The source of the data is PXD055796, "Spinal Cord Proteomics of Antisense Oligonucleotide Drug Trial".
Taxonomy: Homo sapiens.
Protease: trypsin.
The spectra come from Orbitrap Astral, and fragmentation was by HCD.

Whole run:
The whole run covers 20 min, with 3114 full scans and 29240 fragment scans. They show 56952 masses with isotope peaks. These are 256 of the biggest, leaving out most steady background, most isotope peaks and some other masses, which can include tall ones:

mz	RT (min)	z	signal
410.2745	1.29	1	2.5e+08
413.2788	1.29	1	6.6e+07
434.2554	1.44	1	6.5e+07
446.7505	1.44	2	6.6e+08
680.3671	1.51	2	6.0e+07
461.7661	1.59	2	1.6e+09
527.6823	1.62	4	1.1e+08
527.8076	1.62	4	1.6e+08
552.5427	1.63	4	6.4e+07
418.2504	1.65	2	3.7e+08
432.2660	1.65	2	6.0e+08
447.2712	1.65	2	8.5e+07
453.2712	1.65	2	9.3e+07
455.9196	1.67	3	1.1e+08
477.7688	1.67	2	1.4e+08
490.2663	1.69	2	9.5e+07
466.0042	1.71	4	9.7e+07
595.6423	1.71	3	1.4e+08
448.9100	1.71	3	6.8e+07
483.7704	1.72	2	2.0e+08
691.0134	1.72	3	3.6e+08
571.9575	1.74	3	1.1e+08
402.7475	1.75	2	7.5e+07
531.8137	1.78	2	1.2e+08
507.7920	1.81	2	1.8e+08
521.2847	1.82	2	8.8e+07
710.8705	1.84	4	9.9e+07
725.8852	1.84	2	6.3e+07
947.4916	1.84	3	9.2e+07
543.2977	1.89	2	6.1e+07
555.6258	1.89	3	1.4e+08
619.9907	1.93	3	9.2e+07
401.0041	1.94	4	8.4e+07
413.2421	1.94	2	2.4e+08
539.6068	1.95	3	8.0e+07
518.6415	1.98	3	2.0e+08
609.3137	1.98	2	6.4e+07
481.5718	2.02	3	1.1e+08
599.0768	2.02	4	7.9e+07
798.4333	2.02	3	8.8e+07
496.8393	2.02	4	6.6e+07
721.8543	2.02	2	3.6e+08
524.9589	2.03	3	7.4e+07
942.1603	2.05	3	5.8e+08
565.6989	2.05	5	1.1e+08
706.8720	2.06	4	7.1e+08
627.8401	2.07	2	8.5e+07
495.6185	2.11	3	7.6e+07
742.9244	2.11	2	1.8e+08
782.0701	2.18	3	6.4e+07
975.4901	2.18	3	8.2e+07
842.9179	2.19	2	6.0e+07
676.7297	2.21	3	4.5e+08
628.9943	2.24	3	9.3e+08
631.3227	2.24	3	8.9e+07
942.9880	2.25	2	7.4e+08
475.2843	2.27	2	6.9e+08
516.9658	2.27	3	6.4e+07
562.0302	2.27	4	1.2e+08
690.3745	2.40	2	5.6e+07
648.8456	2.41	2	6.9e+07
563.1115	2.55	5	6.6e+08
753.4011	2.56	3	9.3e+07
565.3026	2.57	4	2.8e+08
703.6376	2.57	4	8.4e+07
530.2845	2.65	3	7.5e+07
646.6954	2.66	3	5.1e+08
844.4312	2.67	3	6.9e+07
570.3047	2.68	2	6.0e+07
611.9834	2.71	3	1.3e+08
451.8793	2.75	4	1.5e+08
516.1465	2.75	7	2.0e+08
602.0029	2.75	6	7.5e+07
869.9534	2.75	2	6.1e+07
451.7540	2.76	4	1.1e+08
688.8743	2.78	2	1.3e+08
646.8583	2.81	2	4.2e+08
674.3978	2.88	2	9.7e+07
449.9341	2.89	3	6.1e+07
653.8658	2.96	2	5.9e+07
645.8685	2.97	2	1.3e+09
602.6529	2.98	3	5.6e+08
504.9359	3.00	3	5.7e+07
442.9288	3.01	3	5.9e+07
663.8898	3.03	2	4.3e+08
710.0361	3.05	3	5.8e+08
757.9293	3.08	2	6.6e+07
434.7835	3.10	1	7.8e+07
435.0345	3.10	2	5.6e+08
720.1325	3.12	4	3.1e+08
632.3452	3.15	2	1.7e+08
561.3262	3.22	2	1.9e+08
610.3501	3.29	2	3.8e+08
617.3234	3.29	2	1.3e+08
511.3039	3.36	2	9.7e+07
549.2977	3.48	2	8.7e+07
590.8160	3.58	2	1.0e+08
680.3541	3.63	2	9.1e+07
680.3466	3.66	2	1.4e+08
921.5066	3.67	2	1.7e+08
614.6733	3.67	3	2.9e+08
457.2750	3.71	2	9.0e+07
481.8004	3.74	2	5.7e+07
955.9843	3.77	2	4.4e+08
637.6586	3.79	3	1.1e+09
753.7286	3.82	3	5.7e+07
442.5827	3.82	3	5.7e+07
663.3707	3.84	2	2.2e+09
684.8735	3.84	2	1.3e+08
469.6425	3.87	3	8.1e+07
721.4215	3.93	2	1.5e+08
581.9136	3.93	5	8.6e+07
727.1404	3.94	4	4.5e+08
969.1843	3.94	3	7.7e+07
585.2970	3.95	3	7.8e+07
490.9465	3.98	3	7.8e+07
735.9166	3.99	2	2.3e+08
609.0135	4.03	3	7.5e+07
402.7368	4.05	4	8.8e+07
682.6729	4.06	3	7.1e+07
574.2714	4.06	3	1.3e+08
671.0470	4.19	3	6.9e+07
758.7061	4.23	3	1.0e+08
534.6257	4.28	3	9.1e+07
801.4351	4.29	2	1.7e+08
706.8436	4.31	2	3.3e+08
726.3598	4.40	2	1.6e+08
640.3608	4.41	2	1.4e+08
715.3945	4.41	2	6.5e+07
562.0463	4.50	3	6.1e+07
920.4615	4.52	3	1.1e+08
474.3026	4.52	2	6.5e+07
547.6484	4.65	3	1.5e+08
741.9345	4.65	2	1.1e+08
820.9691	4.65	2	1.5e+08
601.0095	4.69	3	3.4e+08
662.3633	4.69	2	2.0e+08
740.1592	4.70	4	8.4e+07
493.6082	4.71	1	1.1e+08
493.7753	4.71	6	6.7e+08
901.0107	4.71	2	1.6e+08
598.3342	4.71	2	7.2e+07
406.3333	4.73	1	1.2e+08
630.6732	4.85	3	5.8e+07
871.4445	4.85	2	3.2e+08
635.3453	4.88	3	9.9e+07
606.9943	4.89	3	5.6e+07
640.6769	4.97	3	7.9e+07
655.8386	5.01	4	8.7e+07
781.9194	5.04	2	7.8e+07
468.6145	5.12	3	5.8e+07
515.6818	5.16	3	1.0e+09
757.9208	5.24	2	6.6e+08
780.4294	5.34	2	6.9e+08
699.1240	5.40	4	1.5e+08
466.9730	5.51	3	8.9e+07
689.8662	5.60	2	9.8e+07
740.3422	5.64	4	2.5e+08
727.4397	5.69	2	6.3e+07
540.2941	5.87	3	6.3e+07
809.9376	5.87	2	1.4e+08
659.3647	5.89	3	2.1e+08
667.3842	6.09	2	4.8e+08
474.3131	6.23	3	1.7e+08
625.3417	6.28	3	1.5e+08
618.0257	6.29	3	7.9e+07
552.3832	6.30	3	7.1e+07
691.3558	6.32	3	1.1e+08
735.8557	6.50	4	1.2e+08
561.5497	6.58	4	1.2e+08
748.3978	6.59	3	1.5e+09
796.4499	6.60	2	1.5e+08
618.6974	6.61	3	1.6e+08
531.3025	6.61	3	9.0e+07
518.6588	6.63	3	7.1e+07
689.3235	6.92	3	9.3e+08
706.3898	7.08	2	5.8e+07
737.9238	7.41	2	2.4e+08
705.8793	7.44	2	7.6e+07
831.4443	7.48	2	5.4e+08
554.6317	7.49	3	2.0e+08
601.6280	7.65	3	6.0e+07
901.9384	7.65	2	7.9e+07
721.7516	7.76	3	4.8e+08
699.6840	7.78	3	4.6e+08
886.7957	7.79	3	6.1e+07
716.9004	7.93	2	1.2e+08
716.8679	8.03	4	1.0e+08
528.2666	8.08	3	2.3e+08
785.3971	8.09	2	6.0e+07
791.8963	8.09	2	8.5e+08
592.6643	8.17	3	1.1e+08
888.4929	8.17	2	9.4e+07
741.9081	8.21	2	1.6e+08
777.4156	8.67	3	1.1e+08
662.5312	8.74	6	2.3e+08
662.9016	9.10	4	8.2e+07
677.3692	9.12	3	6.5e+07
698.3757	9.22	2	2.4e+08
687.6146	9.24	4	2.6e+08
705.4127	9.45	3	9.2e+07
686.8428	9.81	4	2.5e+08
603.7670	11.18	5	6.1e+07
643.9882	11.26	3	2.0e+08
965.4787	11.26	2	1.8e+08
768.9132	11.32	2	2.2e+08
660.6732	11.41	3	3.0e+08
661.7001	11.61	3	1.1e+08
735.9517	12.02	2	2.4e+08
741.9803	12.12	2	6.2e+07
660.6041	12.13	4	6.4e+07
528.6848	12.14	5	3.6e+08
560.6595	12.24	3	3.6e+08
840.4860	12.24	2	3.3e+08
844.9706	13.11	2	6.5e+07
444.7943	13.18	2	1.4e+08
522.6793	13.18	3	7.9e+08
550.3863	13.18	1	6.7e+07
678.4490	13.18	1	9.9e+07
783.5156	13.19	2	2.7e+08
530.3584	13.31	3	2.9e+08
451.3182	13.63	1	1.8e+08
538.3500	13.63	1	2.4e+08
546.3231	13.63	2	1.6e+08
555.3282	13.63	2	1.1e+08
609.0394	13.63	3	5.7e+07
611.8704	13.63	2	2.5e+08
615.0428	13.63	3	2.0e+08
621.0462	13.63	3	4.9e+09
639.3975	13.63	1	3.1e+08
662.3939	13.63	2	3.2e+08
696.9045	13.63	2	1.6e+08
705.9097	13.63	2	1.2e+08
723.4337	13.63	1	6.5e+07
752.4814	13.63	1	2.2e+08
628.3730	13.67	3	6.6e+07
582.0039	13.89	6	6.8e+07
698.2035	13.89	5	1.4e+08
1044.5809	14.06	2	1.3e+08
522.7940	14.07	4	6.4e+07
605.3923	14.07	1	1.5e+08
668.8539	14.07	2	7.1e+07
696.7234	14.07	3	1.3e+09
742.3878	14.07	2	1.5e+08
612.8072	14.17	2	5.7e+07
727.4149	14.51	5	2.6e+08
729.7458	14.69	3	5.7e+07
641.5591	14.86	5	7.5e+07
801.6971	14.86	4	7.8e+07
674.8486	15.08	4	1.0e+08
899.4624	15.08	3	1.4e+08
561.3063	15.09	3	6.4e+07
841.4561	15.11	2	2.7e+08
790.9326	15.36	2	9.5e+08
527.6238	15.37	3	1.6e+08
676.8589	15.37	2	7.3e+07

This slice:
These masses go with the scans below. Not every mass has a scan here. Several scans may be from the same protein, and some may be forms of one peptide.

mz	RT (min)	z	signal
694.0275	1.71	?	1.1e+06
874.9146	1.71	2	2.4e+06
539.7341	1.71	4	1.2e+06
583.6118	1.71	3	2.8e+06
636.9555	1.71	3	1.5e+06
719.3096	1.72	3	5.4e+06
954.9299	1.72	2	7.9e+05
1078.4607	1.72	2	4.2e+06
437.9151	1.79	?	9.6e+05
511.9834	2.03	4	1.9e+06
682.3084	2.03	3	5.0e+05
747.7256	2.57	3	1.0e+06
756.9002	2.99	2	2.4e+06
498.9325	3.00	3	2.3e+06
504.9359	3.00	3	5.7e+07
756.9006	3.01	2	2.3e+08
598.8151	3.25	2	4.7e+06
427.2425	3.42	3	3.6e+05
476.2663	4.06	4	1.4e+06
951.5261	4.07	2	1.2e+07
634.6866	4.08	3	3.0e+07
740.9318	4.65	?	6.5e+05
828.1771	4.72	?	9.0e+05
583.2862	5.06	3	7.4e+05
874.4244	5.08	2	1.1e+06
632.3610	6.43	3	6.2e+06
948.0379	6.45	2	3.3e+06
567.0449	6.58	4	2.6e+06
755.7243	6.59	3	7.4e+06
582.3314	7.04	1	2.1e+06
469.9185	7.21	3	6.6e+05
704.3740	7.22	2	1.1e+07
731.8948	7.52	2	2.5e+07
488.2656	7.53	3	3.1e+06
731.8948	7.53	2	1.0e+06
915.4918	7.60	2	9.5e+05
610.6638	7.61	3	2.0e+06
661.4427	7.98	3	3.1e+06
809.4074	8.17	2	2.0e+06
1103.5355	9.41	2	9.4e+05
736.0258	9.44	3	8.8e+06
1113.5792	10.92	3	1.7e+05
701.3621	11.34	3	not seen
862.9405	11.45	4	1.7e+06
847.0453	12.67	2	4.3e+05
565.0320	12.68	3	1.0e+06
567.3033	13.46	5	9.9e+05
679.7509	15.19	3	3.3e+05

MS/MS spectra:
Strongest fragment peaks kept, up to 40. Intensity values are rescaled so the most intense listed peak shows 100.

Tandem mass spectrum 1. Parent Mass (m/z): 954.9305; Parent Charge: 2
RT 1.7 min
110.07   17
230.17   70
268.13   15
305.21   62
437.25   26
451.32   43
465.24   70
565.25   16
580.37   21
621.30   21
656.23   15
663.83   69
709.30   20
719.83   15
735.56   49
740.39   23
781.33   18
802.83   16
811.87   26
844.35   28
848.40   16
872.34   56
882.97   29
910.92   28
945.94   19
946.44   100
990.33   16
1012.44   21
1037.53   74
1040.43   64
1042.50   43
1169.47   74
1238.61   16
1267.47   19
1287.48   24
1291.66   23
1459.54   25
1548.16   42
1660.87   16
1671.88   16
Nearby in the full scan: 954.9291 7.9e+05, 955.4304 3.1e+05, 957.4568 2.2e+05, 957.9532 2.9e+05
Match: (tmtpro)-C(cam)SC(cam)C(cam)PAEC(cam)EK(tmtpro)
Estimated probability: 0.99
Explained peaks: b7 = 1169.47, y6 = 1037.53, b1 = 465.24, b6 = 1040.43, intact tag = 305.21, b4 = 872.34, y1 = 451.32, a4 = 844.35, a1 = 437.25, y3 = 740.39, y2 = 580.37, a6 = 1012.44

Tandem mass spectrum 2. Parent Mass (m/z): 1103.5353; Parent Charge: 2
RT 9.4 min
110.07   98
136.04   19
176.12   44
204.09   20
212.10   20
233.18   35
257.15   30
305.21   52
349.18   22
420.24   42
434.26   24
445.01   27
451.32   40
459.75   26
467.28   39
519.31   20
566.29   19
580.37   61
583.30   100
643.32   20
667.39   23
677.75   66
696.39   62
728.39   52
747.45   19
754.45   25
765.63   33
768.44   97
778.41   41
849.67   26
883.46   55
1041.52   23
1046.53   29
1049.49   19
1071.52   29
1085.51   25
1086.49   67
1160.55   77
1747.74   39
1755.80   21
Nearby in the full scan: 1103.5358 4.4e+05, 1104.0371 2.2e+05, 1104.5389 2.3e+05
Match: (tmtpro)-YDLFSDDYDTSEK(tmtpro)
Estimated probability: 0.98
Explained peaks: b2 = 583.30, y4 = 768.44, b7 = 1160.55, b3 = 696.39, y2 = 580.37, y5 = 883.46, intact tag = 305.21, y1 = 451.32, y6 = 1046.53, y3 = 667.39

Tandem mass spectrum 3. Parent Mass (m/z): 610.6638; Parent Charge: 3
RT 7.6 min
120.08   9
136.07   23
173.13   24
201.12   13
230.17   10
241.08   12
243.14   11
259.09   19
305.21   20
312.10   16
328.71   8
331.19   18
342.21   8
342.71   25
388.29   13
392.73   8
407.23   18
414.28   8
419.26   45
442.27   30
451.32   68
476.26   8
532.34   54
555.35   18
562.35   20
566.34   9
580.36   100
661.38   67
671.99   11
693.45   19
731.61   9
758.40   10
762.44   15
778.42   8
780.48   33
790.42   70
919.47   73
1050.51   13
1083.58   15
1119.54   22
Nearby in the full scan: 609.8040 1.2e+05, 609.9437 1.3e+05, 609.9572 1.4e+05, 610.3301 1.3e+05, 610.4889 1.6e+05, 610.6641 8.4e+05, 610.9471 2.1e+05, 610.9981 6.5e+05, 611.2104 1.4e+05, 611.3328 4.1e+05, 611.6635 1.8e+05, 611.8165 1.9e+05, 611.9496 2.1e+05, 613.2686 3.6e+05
Match: (tmtpro)-NLEEEMSLEK(tmtpro)
Estimated probability: 0.99
Explained peaks: y2 = 580.36, b5 = 919.47, b4 = 790.42, y1 = 451.32, b3 = 661.38, b2 = 532.34, b1 = 419.26, y4 = 780.48, int SL-CO = 173.13, b7-H2O = 1119.54, intact tag = 305.21, y2-H2O = 562.35, int EE = 259.09, y3 = 693.45, b6 = 1050.51, int SL = 201.12, int EE-H2O = 241.08

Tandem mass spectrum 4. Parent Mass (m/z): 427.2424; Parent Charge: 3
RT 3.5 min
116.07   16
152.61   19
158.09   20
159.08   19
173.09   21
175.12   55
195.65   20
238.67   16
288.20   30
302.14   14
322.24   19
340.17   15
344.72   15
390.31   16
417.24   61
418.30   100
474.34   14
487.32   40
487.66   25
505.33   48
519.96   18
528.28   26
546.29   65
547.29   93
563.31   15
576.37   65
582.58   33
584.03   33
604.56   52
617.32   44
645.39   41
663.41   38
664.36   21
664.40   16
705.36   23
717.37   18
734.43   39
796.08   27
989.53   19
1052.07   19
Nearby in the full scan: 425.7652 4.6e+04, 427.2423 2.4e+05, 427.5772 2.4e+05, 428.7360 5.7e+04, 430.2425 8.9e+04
Match: (tmtpro)-ISASAEELR
Estimated probability: 0.99
Explained peaks: b1 = 418.30, b3 = 576.37, y4 = 546.29, y3 = 417.24, y1 = 175.12, b2 = 505.33, y5 = 617.32, b4-H2O = 645.39, b2-H2O = 487.32, b5 = 734.43, y2 = 288.20, y4-H2O = 528.28, y1-NH3 = 158.09, int SA = 159.08, a1 = 390.31

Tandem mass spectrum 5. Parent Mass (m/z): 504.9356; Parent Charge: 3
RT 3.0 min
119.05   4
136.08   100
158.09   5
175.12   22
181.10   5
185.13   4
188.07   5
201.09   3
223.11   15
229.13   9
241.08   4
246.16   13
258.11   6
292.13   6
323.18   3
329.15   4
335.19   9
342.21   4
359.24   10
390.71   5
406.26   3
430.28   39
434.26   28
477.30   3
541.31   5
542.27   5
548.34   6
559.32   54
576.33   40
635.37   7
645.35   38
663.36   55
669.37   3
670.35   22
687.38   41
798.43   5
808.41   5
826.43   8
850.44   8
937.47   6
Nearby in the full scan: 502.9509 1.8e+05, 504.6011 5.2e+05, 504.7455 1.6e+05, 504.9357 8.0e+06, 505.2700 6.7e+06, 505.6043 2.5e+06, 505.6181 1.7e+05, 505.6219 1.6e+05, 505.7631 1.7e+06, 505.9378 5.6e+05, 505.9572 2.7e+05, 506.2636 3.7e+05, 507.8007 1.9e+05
Match: (tmtpro)-EAASYQEALAR
Estimated probability: 0.99
Explained peaks: immonium Y = 136.08, b4 = 663.36, y5 = 559.32, y6 = 687.38, b3 = 576.33, y4 = 430.28, b4-H2O = 645.35, b1 = 434.26, y6-NH3 = 670.35, y1 = 175.12, y2 = 246.16, y3 = 359.24, y2-NH3 = 229.13, y6-H2O++ = 335.19, b5 = 826.43, y7 = 850.44, a4 = 635.37, int YQ = 292.13, y8 = 937.47, int QE = 258.11, a3 = 548.34, b5-H2O = 808.41, y1-NH3 = 158.09, y5-H2O = 541.31, a5 = 798.43, y3-NH3 = 342.21, int AL = 185.13, int QEA = 329.15, a1 = 406.26, a2 = 477.30, y6-H2O = 669.37, int EA = 201.09

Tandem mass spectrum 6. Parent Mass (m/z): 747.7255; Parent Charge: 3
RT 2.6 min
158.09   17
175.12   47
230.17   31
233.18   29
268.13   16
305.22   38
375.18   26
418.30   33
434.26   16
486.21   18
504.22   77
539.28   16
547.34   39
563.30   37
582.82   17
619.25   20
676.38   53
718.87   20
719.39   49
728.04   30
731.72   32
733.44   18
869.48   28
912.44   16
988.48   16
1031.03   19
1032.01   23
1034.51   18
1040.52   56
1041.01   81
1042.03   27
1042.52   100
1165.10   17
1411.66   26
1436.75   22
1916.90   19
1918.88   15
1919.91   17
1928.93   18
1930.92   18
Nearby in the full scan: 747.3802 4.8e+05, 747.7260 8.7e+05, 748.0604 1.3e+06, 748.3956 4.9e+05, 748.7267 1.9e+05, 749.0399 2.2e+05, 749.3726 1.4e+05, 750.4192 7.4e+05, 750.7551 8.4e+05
Match: (tmtpro)-LEEEGQSLK(tmtpro)DE(-h2o)M(ox)AR
Estimated probability: 0.80
Explained peaks: y4 = 504.22, b3 = 676.38, y1 = 175.12, b2 = 547.34, b1 = 418.30, b10++ = 869.48, y3-H2O = 375.18, y10 = 1436.75, y5 = 619.25, y10++ = 718.87, y4-H2O = 486.21, y6-NH3 = 1034.51, y1-NH3 = 158.09, y7++ = 582.82, y13++ = 912.44

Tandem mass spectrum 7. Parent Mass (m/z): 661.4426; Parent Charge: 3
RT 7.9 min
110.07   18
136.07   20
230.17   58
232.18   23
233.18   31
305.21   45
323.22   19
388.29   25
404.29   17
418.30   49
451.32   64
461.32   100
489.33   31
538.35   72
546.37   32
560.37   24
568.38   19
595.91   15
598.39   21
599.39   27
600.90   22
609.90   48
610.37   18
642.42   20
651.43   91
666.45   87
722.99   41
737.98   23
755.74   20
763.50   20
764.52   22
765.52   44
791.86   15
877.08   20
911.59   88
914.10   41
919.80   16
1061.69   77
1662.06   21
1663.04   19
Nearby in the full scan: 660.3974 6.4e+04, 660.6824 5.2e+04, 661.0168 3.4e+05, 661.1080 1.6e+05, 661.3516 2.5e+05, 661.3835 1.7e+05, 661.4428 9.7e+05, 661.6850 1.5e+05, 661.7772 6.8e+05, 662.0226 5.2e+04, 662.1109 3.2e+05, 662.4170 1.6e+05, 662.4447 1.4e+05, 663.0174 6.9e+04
Match: unassigned

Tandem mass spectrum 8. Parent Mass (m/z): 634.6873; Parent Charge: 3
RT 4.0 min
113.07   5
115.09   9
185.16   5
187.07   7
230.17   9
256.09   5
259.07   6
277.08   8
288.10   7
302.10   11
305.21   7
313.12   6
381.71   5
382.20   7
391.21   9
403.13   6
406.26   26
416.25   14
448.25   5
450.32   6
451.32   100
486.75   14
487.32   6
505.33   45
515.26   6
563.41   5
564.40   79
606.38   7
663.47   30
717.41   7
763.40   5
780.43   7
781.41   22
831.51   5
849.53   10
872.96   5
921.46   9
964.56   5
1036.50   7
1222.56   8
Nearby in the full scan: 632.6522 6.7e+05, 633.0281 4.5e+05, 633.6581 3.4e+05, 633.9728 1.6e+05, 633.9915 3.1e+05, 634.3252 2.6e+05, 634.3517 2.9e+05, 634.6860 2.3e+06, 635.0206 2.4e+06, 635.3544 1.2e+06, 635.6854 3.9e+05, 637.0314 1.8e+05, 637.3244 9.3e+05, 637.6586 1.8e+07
Match: (tmtpro)-TVEM(ox)R(cit)DGEVIK(tmtpro)
Estimated probability: 0.90
Explained peaks: y1 = 451.32, y2 = 564.40, b2 = 505.33, y3 = 663.47, b1 = 406.26, b4 = 781.41, int DGE = 302.10, y5 = 849.53, b5-NH3 = 921.46, int EM(ox) = 277.08, b8-NH3 = 1222.56, intact tag = 305.21, a3 = 606.38, b6-NH3 = 1036.50, b4-CH4SO = 717.41, int GE = 187.07, int EM(ox)-H2O = 259.07, b2-H2O = 487.32, b4-H2O = 763.40, y6 = 964.56

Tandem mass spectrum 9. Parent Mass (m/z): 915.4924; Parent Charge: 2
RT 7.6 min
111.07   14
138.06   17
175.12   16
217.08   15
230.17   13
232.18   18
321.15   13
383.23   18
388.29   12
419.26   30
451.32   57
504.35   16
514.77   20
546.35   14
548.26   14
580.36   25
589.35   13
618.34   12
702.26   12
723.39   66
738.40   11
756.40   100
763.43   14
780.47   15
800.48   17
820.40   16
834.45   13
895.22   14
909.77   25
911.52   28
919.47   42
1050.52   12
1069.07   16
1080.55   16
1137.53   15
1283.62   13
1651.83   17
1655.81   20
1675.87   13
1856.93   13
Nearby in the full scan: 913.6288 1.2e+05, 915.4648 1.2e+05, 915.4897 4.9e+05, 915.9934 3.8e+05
Same neutral mass as scan 3, in a different charge state and at about the same time. Shared peaks include that scan's b1, b5, b6, y1, y2 and y4.
Match: (tmtpro)-NLEEEMSLEK(tmtpro)
Estimated probability: 0.99
Explained peaks: y1 = 451.32, b5 = 919.47, b1 = 419.26, y5 = 911.52, y2 = 580.36, a2 = 504.35, b7 = 1137.53, y4 = 780.47, b6 = 1050.52

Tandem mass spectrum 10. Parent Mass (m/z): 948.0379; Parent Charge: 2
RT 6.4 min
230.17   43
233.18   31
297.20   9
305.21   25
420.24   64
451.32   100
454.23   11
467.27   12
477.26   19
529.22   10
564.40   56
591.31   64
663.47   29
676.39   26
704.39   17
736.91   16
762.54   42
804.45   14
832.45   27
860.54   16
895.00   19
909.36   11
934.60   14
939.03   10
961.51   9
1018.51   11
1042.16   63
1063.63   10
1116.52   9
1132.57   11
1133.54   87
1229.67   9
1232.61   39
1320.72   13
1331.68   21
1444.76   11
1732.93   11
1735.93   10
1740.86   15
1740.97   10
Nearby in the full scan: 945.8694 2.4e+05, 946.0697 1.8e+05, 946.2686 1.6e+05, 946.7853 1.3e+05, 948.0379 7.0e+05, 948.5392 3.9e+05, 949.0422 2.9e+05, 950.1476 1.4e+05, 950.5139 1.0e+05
Match: (tmtpro)-DGNIQEGDVVLK(tmtpro)
Estimated probability: 0.99
Explained peaks: y1 = 451.32, b8 = 1133.54, b3 = 591.31, b1 = 420.24, y2 = 564.40, y4 = 762.54, b9 = 1232.61, y3 = 663.47, b5 = 832.45, intact tag = 305.21, b10 = 1331.68, b2 = 477.26, b4 = 704.39, y5-NH3 = 860.54, y6 = 934.60, a5 = 804.45, b11 = 1444.76, b7 = 1018.51, y7 = 1063.63, p-H2O++ = 939.03, b6 = 961.51, b8-NH3 = 1116.52

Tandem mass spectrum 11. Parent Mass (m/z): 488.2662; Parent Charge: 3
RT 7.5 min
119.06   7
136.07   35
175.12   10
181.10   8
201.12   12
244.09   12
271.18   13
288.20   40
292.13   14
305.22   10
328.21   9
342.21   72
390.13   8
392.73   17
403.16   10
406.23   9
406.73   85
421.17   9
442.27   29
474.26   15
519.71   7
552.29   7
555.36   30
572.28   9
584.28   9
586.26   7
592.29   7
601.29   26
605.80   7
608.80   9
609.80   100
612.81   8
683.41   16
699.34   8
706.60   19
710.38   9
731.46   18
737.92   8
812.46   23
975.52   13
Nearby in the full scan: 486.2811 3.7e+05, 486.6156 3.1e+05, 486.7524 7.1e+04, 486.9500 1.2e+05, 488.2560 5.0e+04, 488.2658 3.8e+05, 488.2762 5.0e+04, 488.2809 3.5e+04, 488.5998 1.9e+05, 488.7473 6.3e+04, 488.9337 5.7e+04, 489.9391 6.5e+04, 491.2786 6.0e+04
Match: (tmtpro)-HLQEYQDLL
Estimated probability: 0.99
Explained peaks: b7++ = 609.80, b4++ = 406.73, b3++ = 342.21, immonium Y = 136.07, b2 = 555.36, b1 = 442.27, b7-NH3++ = 601.29, b4 = 812.46, b3 = 683.41, int YQ = 292.13, b5 = 975.52, int QD = 244.09, int QEY-H2O = 403.16, int QEY = 421.17, b6++ = 552.29

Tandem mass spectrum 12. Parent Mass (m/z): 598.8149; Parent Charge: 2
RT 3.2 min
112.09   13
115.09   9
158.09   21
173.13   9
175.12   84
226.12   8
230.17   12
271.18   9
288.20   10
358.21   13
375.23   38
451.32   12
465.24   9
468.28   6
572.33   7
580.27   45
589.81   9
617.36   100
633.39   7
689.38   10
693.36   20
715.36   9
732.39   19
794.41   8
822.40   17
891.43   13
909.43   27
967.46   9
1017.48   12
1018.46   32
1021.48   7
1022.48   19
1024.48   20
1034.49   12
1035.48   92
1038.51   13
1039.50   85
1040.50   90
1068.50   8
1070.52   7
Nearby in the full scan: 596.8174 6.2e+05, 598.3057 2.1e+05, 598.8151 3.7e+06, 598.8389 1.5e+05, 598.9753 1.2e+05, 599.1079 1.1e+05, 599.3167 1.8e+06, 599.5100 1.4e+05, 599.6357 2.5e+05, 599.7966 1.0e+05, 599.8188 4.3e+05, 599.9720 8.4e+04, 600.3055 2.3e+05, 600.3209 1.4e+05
Match: (tmtpro)-C(cam)DLESLR
Estimated probability: 0.99
Explained peaks: y5 = 617.36, y1 = 175.12, b2 = 580.27, y3 = 375.23, b5 = 909.43, y1-NH3 = 158.09, b3 = 693.36, y6 = 732.39, b4 = 822.40, y3-NH3 = 358.21, immonium R-NH3 = 112.09, b5-H2O = 891.43, y2 = 288.20, p-H2O++ = 589.81, y2-NH3 = 271.18, y6-NH3 = 715.36, b1 = 465.24

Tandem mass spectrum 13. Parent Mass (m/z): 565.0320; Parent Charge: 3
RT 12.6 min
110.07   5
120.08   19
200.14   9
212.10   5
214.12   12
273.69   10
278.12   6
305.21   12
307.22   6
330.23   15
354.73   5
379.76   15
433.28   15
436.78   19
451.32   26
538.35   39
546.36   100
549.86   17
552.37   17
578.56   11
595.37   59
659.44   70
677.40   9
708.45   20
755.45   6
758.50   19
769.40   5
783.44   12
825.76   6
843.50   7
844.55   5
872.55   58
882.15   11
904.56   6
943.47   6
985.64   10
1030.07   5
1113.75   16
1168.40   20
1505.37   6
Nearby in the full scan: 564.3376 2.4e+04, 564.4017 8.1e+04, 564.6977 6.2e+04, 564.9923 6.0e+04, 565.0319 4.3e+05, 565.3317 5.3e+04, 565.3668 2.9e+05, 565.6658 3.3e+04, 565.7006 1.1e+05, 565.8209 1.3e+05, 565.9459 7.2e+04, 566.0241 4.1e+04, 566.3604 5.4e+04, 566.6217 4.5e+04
Match: (tmtpro)-QIIVNLLGSK(tmtpro)
Estimated probability: 0.99
Explained peaks: b2 = 546.36, b3 = 659.44, y3 = 595.37, b5 = 872.55, y2 = 538.35, y1 = 451.32, y4 = 708.45, b4 = 758.50, b1 = 433.28, int VN = 214.12, intact tag = 305.21, b6 = 985.64, a5 = 844.55, y4++ = 354.73

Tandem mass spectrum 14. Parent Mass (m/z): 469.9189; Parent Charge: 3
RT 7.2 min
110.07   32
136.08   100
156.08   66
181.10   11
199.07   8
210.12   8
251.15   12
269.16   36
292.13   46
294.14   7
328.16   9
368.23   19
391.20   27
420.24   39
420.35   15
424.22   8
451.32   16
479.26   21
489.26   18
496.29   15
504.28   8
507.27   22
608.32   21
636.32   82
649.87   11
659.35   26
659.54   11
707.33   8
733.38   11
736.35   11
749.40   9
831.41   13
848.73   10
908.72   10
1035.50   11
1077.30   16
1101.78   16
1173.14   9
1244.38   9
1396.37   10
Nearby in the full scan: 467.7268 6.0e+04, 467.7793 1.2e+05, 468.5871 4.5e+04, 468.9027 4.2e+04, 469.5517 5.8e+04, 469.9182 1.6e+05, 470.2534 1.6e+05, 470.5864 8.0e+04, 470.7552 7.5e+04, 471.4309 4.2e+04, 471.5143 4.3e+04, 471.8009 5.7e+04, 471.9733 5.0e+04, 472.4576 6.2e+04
Match: (tmtpro)-DSELYQVLH
Estimated probability: 0.99
Explained peaks: immonium Y = 136.08, b3 = 636.32, y1 = 156.08, int YQ = 292.13, b1 = 420.24, y2 = 269.16, immonium H = 110.07, int YQV = 391.20, y5 = 659.35, b2 = 507.27, a3 = 608.32, y4-NH3 = 479.26, y3 = 368.23, b2-H2O = 489.26, y4 = 496.29, y2-H2O = 251.15, b4 = 749.40, int LYQV = 504.28

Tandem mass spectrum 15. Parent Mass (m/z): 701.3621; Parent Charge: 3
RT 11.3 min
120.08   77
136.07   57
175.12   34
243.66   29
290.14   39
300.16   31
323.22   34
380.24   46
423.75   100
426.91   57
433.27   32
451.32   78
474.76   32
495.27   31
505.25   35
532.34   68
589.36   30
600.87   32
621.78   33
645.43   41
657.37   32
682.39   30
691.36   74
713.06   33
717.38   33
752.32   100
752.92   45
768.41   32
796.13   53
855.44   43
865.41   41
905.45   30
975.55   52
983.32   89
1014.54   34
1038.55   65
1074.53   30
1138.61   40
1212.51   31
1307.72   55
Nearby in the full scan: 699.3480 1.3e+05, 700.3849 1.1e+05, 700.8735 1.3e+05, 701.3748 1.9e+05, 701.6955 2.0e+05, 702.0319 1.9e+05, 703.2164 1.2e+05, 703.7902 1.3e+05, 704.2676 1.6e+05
Match: (tmtpro)-QVLNSYEVLGEEFDR
Estimated probability: 0.99
Explained peaks: y6 = 752.32, immonium F = 120.08, b2 = 532.34, immonium Y = 136.07, y7 = 865.41, b3 = 645.43, b7 = 1138.61, y2 = 290.14, y1 = 175.12, b1 = 433.27, int LGE = 300.16

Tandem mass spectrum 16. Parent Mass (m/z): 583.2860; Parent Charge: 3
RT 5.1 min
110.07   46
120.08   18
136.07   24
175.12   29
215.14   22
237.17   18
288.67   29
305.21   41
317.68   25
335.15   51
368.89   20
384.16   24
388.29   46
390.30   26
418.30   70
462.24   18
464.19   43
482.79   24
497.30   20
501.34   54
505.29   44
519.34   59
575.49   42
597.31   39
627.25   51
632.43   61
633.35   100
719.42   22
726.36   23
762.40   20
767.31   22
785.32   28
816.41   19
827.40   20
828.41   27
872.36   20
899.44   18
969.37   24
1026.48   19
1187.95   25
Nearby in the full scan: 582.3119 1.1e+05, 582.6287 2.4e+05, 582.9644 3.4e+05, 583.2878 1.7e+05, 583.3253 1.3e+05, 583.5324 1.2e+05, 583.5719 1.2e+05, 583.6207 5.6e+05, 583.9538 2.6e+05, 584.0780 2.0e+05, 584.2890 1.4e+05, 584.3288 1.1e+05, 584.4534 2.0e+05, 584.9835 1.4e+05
Match: (tmtpro)-LTLEDSGTYEC(cam)R
Estimated probability: 0.99
Explained peaks: b1 = 418.30, b3 = 632.43, b2 = 519.34, b2-H2O = 501.34, y4 = 627.25, y2 = 335.15, y3 = 464.19, intact tag = 305.21, y1 = 175.12, y6 = 785.32, a1 = 390.30, y6-H2O++ = 384.16, immonium Y = 136.07, y8-H2O = 969.37, int TL = 215.14, y6-H2O = 767.31, y7 = 872.36

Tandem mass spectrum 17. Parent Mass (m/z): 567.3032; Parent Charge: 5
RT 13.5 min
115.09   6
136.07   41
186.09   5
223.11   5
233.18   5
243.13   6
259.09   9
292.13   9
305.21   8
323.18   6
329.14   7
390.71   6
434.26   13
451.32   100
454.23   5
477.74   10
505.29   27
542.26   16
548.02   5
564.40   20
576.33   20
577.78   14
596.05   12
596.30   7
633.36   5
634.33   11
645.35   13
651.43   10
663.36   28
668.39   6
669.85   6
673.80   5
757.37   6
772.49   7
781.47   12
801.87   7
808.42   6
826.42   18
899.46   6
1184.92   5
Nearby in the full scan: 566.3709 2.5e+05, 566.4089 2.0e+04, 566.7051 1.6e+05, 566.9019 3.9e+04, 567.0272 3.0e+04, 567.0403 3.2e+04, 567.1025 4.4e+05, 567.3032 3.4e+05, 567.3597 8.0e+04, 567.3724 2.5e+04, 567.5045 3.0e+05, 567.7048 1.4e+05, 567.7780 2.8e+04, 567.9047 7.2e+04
Match: (tmtpro)-EAASYQEALARLEEEGQ(deam)SLK(tmtpro) as its M+1 isotope
Estimated probability: 0.85
Explained peaks: y1 = 451.32, immonium Y = 136.07, b4 = 663.36, b2 = 505.29, y2 = 564.40, b3 = 576.33, b5 = 826.42, b1 = 434.26, b4-H2O = 645.35, y3 = 651.43, int EE = 259.09, int YQ = 292.13, intact tag = 305.21, int QEA = 329.14, b5-H2O = 808.42, int LE = 243.13

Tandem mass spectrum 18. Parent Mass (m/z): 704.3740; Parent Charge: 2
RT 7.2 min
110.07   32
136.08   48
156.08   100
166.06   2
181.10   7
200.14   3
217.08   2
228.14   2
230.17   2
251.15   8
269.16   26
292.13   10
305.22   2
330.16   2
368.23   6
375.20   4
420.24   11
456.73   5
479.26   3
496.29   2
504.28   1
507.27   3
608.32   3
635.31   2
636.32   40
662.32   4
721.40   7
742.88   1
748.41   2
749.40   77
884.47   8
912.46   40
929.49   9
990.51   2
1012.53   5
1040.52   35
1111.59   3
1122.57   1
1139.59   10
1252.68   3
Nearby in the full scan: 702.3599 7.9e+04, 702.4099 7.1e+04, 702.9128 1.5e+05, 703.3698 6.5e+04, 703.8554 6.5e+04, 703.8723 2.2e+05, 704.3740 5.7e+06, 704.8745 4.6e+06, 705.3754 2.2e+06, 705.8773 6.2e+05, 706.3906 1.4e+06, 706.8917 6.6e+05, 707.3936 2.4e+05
Same neutral mass as scan 14, in a different charge state and at about the same time. Shared peaks include that scan's b1, b2, b3, b4, y1, y2, y3 and y4.
Match: (tmtpro)-DSELYQVLH
Estimated probability: 0.99
Explained peaks: y1 = 156.08, b4 = 749.40, immonium Y = 136.08, b3 = 636.32, b5 = 912.46, b6 = 1040.52, immonium H = 110.07, y2 = 269.16, b1 = 420.24, b7 = 1139.59, int YQ = 292.13, y2-H2O = 251.15, a5 = 884.47, a4 = 721.40, y3 = 368.23, a6 = 1012.53, int QV-CO = 200.14, a3 = 608.32, b2 = 507.27, b8 = 1252.68, y4-NH3 = 479.26, a7 = 1111.59, y4 = 496.29, intact tag = 305.22, int SE = 217.08, int SEL = 330.16, int QV = 228.14, b7-NH3 = 1122.57, int LYQV = 504.28

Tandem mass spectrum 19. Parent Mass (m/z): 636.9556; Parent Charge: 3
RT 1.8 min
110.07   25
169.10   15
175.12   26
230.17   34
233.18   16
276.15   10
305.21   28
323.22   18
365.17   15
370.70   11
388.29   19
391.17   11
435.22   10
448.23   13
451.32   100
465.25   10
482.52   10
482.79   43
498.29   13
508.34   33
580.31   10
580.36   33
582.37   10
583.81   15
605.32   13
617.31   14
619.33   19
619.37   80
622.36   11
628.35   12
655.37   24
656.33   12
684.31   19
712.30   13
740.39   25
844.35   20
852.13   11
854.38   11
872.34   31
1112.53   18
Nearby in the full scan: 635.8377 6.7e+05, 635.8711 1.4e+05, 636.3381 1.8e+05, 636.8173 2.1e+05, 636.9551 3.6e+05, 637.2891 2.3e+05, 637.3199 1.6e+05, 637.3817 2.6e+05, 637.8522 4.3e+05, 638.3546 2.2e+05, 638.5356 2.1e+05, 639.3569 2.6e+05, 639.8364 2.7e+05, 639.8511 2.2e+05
The same neutral mass as scan 1, at another charge and at about the same time. The peaks in common include scan 1's b1, b4, y1, y2 and y3.
Match: (tmtpro)-C(cam)SC(cam)C(cam)PAEC(cam)EK(tmtpro)
Estimated probability: 0.99
Explained peaks: y1 = 451.32, y2 = 580.36, b4 = 872.34, intact tag = 305.21, y3 = 740.39, a4 = 844.35, a3 = 684.31, b3 = 712.30, y3++ = 370.70, b1 = 465.25, y4++ = 435.22

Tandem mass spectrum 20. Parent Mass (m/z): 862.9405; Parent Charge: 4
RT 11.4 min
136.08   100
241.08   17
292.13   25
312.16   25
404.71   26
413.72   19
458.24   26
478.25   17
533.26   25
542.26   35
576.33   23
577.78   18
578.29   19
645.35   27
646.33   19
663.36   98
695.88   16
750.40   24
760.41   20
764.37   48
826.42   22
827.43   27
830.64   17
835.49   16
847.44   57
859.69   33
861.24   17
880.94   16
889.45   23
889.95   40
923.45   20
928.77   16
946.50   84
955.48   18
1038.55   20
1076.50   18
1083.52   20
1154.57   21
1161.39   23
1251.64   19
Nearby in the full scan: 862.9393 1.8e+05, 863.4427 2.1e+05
Compared with scan 5, the neutral mass is about 1935.95 Da heavier. Shared peaks include that scan's b3, b4 and b5.
Match: (tmtpro)-EAASYQEALARLEEEGQSLK(tmtpro)DEM(ox)AR
Estimated probability: 0.60
Explained peaks: immonium Y = 136.08, b4 = 663.36, b4-H2O = 645.35, y4-CH4SO = 458.24, b3 = 576.33, b5 = 826.42, b8 = 1154.57, b7 = 1083.52

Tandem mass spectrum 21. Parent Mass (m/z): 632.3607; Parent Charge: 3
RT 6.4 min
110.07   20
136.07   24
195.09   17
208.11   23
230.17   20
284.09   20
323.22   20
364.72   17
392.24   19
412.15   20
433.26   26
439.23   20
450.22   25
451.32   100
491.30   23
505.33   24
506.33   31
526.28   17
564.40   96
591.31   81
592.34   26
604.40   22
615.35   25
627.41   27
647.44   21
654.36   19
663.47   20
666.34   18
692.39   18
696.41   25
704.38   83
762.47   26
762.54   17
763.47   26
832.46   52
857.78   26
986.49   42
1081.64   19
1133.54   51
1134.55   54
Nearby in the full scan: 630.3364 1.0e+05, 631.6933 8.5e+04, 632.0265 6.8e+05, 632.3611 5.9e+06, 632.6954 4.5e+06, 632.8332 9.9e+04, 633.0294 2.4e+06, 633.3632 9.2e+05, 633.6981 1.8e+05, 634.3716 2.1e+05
The same neutral mass as scan 10, at another charge and at about the same time. Recurring here: that scan's b3, b4, b5, b8, y1, y2, y3 and y4.
Match: (tmtpro)-DGNIQEGDVVLK(tmtpro)
Estimated probability: 0.99
Explained peaks: y1 = 451.32, y2 = 564.40, b4 = 704.38, b3 = 591.31, b8 isotope = 1134.55, b5 = 832.46, b8 = 1133.54, y3 = 663.47, a1 = 392.24, y4 = 762.54

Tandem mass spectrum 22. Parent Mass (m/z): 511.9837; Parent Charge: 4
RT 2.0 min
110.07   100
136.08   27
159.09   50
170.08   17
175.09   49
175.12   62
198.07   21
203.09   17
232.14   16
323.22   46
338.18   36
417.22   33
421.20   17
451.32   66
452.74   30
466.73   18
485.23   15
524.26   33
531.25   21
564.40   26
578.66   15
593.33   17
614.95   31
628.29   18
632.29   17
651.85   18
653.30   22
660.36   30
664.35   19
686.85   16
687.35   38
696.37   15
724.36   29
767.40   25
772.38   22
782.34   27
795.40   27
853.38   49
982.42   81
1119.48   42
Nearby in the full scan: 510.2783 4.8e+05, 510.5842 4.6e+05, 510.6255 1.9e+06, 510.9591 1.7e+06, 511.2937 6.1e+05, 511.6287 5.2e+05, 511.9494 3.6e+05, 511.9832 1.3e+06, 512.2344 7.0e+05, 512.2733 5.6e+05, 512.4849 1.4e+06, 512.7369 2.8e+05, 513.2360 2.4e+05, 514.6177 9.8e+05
Match: (tmtpro)-MASSNMHEAEEWYR
Estimated probability: 0.99
Explained peaks: immonium H = 110.07, y7 = 982.42, y1 = 175.12, immonium W = 159.09, y6 = 853.38, y8 = 1119.48, y2 = 338.18, y3 = 524.26, y5 = 782.34, b5 = 795.40, immonium Y = 136.08, a5 = 767.40, y4 = 653.30, b9++ = 632.29

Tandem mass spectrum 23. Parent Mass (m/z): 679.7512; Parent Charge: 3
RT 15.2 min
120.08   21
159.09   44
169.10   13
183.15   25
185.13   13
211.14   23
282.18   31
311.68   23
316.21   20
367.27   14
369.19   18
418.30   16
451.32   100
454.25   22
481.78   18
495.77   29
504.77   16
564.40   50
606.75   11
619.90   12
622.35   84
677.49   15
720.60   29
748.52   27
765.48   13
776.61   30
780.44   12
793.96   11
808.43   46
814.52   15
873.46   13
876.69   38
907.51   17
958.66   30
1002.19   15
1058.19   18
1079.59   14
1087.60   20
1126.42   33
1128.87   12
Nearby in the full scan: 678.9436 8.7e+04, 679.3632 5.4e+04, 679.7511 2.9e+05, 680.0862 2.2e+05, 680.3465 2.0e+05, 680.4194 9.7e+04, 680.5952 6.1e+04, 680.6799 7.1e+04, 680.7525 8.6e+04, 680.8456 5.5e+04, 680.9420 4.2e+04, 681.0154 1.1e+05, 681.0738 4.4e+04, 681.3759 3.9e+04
Match: (tmtpro)-M(ox)GLWVTAPIALLK(tmtpro)
Estimated probability: 0.99
Explained peaks: y1 = 451.32, b3 = 622.35, y2 = 564.40, b4 = 808.43, immonium W = 159.09, int API = 282.18, y6 = 958.66, y4 = 748.52, int PI-CO = 183.15, int PI = 211.14, b5 = 907.51, y3 = 677.49, b7 = 1079.59, int AP = 169.10, int IA = 185.13, a4 = 780.44

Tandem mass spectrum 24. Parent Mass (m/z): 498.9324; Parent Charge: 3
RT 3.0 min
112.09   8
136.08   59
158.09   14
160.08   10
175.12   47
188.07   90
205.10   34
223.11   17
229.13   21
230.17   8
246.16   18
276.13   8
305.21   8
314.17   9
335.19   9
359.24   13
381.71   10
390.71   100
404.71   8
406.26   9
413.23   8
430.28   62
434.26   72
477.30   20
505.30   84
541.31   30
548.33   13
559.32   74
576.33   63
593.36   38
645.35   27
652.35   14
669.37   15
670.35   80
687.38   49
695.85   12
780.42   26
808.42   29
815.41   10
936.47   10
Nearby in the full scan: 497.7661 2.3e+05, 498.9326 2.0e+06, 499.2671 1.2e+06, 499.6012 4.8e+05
Relative to scan 5, this peptide measures about 18.01 Da lighter. Shared peaks include that scan's b1, b3, y1, y2, y3, y4, y5 and y6. Shifted by that mass: scan 5's b4 to 645.35, b5 to 808.42.
Match: (tmtpro)-EAAS(-h2o)YQEALAR
Estimated probability: 0.85
Explained peaks: b2 = 505.30, y6-NH3 = 670.35, y5 = 559.32, b1 = 434.26, b3 = 576.33, y4 = 430.28, immonium Y = 136.08, y6 = 687.38, y1 = 175.12, y5-H2O = 541.31, b5 = 808.42, b4 = 645.35, a5 = 780.42, y2-NH3 = 229.13, a2 = 477.30, y2 = 246.16, y6-H2O = 669.37, y1-NH3 = 158.09, a3 = 548.33, y3 = 359.24, b6 = 936.47, a1 = 406.26, int EAL = 314.17, y6-H2O++ = 335.19, intact tag = 305.21, immonium R-NH3 = 112.09

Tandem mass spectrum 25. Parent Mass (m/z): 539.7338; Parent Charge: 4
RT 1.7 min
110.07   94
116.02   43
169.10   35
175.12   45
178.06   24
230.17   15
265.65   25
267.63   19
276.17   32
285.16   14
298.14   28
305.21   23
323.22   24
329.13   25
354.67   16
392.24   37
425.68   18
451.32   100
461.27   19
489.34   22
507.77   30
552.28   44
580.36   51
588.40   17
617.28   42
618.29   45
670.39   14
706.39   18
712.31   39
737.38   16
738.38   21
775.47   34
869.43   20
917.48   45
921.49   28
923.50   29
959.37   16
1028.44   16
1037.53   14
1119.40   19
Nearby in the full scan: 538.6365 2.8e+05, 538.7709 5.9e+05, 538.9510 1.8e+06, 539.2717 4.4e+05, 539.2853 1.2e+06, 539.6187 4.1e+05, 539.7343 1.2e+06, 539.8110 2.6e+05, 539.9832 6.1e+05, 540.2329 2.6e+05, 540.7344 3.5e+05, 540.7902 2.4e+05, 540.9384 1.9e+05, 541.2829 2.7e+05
Against scan 1, the neutral mass is about 247.06 Da heavier. The two peak together, so the shorter may have broken off the longer in the ion source. The peaks in common include scan 1's y1, y2 and y6. Shifted by that mass: scan 1's b1 to 712.31 (b3 here), b4 to 1119.40 (b6 here).
Match: (tmtpro)-SC(cam)C(cam)SC(cam)C(cam)PAEC(cam)EK(tmtpro)
Estimated probability: 0.99
Explained peaks: y1 = 451.32, y2 = 580.36, b2 = 552.28, b3 = 712.31, b1 = 392.24, int PAE = 298.14, int C(cam)PA = 329.13, intact tag = 305.21, y4 = 869.43, b6 = 1119.40, b5 = 959.37, y6 = 1037.53

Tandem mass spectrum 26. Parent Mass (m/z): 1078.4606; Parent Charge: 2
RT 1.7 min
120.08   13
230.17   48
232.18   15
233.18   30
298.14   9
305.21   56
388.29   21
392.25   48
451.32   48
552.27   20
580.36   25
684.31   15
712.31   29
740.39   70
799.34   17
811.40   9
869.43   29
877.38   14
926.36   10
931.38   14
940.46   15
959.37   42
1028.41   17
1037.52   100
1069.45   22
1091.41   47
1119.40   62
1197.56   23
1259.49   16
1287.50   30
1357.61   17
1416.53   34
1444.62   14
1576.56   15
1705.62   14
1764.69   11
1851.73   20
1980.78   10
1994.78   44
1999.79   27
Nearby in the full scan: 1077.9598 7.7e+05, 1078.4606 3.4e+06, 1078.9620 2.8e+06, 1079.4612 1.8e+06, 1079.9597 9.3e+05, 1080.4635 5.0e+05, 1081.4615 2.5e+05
The same neutral mass as scan 25, at another charge and at about the same time. Shared peaks include that scan's b2, b3, b5, b6, y1, y2, y4 and y6.
Match: (tmtpro)-SC(cam)C(cam)SC(cam)C(cam)PAEC(cam)EK(tmtpro)
Estimated probability: 0.99
Explained peaks: y6 = 1037.52, y3 = 740.39, b6 = 1119.40, intact tag = 305.21, y1 = 451.32, b1 = 392.25, a6 = 1091.41, b5 = 959.37, b9 = 1416.53, b8 = 1287.50, b3 = 712.31, y4 = 869.43, y2 = 580.36, y7 = 1197.56, p-H2O++ = 1069.45, b2 = 552.27, b4 = 799.34, a8 = 1259.49, b10 = 1576.56, y5 = 940.46, a3 = 684.31, b11 = 1705.62, y9 = 1444.62, a5 = 931.38, y11 = 1764.69, int PAE = 298.14

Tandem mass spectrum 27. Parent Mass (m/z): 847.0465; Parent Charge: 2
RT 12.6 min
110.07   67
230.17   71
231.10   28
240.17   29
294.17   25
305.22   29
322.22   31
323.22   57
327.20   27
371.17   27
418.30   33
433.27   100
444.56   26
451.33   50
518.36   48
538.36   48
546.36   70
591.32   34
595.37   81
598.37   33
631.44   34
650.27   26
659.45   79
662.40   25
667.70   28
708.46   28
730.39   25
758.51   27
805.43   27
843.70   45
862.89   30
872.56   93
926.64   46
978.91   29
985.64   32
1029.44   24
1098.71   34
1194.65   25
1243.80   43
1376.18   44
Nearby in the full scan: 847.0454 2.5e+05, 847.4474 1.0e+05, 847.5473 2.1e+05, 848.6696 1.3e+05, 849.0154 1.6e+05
Same neutral mass as scan 13, at another charge and at about the same time. Shared peaks include that scan's b3, b4, b5, b6, y1, y2, y3 and y4.
Match: (tmtpro)-QIIVNLLGSK(tmtpro)
Estimated probability: 0.99
Explained peaks: b1 = 433.27, b5 = 872.56, y3 = 595.37, b3 = 659.45, b2 = 546.36, y1 = 451.33, a2 = 518.36, y2 = 538.36, y9-NH3 = 1243.80, a3 = 631.44, b7 = 1098.71, b6 = 985.64, intact tag = 305.22, y4 = 708.46, int IVN = 327.20, b4 = 758.51

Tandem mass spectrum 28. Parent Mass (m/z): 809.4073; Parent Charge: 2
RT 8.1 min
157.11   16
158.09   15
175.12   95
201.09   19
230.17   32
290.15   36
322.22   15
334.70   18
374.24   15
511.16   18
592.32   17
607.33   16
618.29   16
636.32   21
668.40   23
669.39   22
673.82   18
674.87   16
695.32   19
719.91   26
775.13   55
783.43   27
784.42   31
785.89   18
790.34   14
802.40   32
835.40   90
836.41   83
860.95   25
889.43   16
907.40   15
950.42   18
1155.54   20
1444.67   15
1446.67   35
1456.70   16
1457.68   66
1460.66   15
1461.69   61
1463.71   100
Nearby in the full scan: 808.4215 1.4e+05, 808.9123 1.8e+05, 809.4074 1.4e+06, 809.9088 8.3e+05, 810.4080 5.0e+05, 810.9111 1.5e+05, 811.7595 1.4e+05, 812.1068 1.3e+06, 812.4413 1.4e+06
Match: (tmtpro)-SLYDAETLMDR
Estimated probability: 0.60
Explained peaks: y1 = 175.12, y7 = 835.40, y2 = 290.15, b4 = 783.43, b3 = 668.40, y8 = 950.42, y1-H2O = 157.11, y5-NH3 = 618.29, y1-NH3 = 158.09

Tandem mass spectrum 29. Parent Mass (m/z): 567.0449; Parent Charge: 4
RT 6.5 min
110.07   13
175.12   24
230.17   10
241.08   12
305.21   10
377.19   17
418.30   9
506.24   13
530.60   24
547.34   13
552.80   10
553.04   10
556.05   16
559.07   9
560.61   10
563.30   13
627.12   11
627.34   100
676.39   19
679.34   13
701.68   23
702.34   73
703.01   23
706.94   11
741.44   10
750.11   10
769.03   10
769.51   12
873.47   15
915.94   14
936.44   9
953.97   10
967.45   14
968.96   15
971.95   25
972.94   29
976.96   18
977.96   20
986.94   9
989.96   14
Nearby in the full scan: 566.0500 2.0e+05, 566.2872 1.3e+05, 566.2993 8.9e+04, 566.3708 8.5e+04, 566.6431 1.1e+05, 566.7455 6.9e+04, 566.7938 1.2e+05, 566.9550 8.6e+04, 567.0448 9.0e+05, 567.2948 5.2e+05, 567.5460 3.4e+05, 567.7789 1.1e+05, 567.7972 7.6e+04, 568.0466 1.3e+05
Match: (tmtpro)-LEEEGQSLK(tmtpro)DEMAR with a sodium ion in place of a proton (+21.982 Da); the site is not settled
Estimated probability: 0.90
Explained peaks: y8++ = 627.34, y1 = 175.12, y11+++ = 530.60, b3 = 676.39, y3 = 377.19, b2 = 547.34, y4 = 506.24, intact tag = 305.21, b1 = 418.30

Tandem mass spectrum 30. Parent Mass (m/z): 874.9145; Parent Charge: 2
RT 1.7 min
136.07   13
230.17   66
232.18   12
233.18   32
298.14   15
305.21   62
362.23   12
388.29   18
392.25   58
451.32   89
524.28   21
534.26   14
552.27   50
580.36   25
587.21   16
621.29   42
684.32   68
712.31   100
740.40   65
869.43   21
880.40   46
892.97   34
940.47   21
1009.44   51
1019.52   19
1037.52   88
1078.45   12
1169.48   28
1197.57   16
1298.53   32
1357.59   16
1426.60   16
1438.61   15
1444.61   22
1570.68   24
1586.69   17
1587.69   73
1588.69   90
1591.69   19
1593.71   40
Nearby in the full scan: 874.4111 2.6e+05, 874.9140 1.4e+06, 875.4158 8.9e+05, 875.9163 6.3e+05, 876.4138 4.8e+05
Against scan 19, the neutral mass is about 160.03 Da lighter. The two peak together, so the shorter may have broken off the longer in the ion source. Shared peaks include scan 19's y1, y2 and y3. Moved by the same mass: scan 19's b3 to 552.27 (b2 here), b4 to 712.31 (b3 here).
Match: (tmtpro)-SC(cam)C(cam)PAEC(cam)EK(tmtpro)
Estimated probability: 0.99
Explained peaks: b3 = 712.31, y1 = 451.32, y6 = 1037.52, a3 = 684.32, y3 = 740.40, intact tag = 305.21, b1 = 392.25, b6 = 1009.44, b2 = 552.27, b5 = 880.40, b8 = 1298.53, b7 = 1169.48, y2 = 580.36, y5 = 940.47, y4 = 869.43, a2 = 524.28, y6-H2O = 1019.52, int PAEC(cam)E = 587.21, y8 = 1357.59, y7 = 1197.57, int PAE = 298.14, b2-H2O = 534.26

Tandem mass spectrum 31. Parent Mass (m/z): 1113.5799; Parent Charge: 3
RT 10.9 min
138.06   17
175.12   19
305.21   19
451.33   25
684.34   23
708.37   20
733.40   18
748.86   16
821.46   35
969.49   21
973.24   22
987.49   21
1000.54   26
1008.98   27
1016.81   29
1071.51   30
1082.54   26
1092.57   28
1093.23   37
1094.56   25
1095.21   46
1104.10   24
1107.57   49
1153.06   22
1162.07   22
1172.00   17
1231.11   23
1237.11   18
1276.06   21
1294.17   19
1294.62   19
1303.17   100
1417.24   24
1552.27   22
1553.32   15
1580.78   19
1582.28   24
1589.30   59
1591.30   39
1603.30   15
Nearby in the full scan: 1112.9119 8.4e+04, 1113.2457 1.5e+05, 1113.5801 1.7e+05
Match: (tmtpro)-EALDLGITGPEGIEISRPEELEAEATHR as its M+2 isotope
Estimated probability: 0.60
Explained peaks: y6 = 684.34, intact tag = 305.21, y1 = 175.12, y24-NH3++ = 1294.17, y23-H2O++ = 1237.11, b4 = 733.40

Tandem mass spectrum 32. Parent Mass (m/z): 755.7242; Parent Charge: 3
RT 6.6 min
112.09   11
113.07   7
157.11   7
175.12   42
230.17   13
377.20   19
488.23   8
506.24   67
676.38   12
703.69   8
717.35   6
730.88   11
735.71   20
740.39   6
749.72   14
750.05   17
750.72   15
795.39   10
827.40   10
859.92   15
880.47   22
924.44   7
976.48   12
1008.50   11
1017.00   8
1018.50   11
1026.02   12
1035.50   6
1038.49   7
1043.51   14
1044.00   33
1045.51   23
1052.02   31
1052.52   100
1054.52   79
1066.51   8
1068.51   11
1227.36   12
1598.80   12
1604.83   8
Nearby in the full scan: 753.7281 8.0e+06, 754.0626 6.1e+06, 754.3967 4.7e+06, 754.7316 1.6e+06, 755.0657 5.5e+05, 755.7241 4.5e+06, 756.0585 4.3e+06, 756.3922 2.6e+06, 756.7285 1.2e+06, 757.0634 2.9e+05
Match: not identified

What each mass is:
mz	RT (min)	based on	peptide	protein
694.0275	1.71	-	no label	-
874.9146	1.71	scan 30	(tmtpro)-SC(cam)C(cam)PAEC(cam)EK(tmtpro)	MT3
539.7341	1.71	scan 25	(tmtpro)-SC(cam)C(cam)SC(cam)C(cam)PAEC(cam)EK(tmtpro)	MT3
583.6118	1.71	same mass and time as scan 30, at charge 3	(tmtpro)-SC(cam)C(cam)PAEC(cam)EK(tmtpro)	MT3
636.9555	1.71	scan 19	(tmtpro)-C(cam)SC(cam)C(cam)PAEC(cam)EK(tmtpro)	MT3
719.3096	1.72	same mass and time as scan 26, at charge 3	(tmtpro)-SC(cam)C(cam)SC(cam)C(cam)PAEC(cam)EK(tmtpro)	MT3
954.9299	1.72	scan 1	(tmtpro)-C(cam)SC(cam)C(cam)PAEC(cam)EK(tmtpro)	MT3
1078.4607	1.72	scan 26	(tmtpro)-SC(cam)C(cam)SC(cam)C(cam)PAEC(cam)EK(tmtpro)	MT3
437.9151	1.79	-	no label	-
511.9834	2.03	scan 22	(tmtpro)-MASSNMHEAEEWYR	GFAP
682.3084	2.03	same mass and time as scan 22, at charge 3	(tmtpro)-MASSNMHEAEEWYR	GFAP
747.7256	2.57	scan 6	(tmtpro)-LEEEGQSLK(tmtpro)DE(-h2o)M(ox)AR (uncertain)	GFAP, if the peptide is right
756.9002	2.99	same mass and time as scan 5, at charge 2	(tmtpro)-EAASYQEALAR	GFAP
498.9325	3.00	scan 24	(tmtpro)-EAAS(-h2o)YQEALAR	GFAP
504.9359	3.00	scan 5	(tmtpro)-EAASYQEALAR	GFAP
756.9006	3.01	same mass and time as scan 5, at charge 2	(tmtpro)-EAASYQEALAR	GFAP
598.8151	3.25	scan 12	(tmtpro)-C(cam)DLESLR	GFAP
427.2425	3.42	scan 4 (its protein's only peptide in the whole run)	(tmtpro)-ISASAEELR	APOA4 (rests on one peptide)
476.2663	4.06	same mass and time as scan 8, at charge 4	(tmtpro)-TVEM(ox)R(cit)DGEVIK(tmtpro)	GFAP
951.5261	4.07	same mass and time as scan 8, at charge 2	(tmtpro)-TVEM(ox)R(cit)DGEVIK(tmtpro)	GFAP
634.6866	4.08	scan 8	(tmtpro)-TVEM(ox)R(cit)DGEVIK(tmtpro)	GFAP
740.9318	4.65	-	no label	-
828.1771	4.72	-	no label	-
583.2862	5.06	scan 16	(tmtpro)-LTLEDSGTYEC(cam)R	NPTN
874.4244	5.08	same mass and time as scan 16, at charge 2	(tmtpro)-LTLEDSGTYEC(cam)R	NPTN
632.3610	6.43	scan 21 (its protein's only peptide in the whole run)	(tmtpro)-DGNIQEGDVVLK(tmtpro)	TJP1 (rests on one peptide)
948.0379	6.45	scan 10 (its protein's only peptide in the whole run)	(tmtpro)-DGNIQEGDVVLK(tmtpro)	TJP1 (rests on one peptide)
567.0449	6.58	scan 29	(tmtpro)-LEEEGQSLK(tmtpro)DEMAR with a sodium ion in place of a proton (+21.982 Da) (unlocalised)	GFAP
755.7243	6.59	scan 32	no label	-
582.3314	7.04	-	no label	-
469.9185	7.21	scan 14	(tmtpro)-DSELYQVLH	DPYSL5
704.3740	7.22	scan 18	(tmtpro)-DSELYQVLH	DPYSL5
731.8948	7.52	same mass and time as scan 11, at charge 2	(tmtpro)-HLQEYQDLL	GFAP
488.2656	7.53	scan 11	(tmtpro)-HLQEYQDLL	GFAP
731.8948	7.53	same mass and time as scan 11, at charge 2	(tmtpro)-HLQEYQDLL	GFAP
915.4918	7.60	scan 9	(tmtpro)-NLEEEMSLEK(tmtpro)	SYNJ1
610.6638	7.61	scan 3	(tmtpro)-NLEEEMSLEK(tmtpro)	SYNJ1
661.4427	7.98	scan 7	no label	-
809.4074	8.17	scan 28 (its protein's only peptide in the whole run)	(tmtpro)-SLYDAETLMDR (uncertain)	CRBN, if the peptide is right (rests on one peptide)
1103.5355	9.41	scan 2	(tmtpro)-YDLFSDDYDTSEK(tmtpro)	SYNJ1
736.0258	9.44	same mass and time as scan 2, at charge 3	(tmtpro)-YDLFSDDYDTSEK(tmtpro)	SYNJ1
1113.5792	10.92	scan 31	(tmtpro)-EALDLGITGPEGIEISRPEELEAEATHR as its M+2 isotope (uncertain)	DPYSL5, if the peptide is right
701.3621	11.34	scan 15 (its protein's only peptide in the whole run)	(tmtpro)-QVLNSYEVLGEEFDR	HAUS4 (rests on one peptide)
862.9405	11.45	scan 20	(tmtpro)-EAASYQEALARLEEEGQSLK(tmtpro)DEM(ox)AR (uncertain)	GFAP, if the peptide is right
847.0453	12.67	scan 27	(tmtpro)-QIIVNLLGSK(tmtpro)	SYNJ1
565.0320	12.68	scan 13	(tmtpro)-QIIVNLLGSK(tmtpro)	SYNJ1
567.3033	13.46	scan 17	(tmtpro)-EAASYQEALARLEEEGQ(deam)SLK(tmtpro) as its M+1 isotope	GFAP
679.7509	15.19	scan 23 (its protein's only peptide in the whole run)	(tmtpro)-M(ox)GLWVTAPIALLK(tmtpro)	CDIPT (rests on one peptide)

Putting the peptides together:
- Scans 1, 19, 25, 26 and 30: 3 peptides of Metallothionein-3 (MT3, P25713). These scans cover residues 33-44 of its 68 residues.
- Scans 2, 3, 9, 13 and 27: 3 peptides of Synaptojanin-1 (SYNJ1, O43426). These scans cover residues 296-305, 786-798 and 976-985 of its 1573 residues.
- Scans 5, 8, 11, 12, 17, 22, 24 and 29: 7 peptides of Glial fibrillary acidic protein (GFAP, P14136). These scans cover residues 245-258, 294-300, 320-353 and 412-422 of its 432 residues. Scans 6 and 20 may belong here too.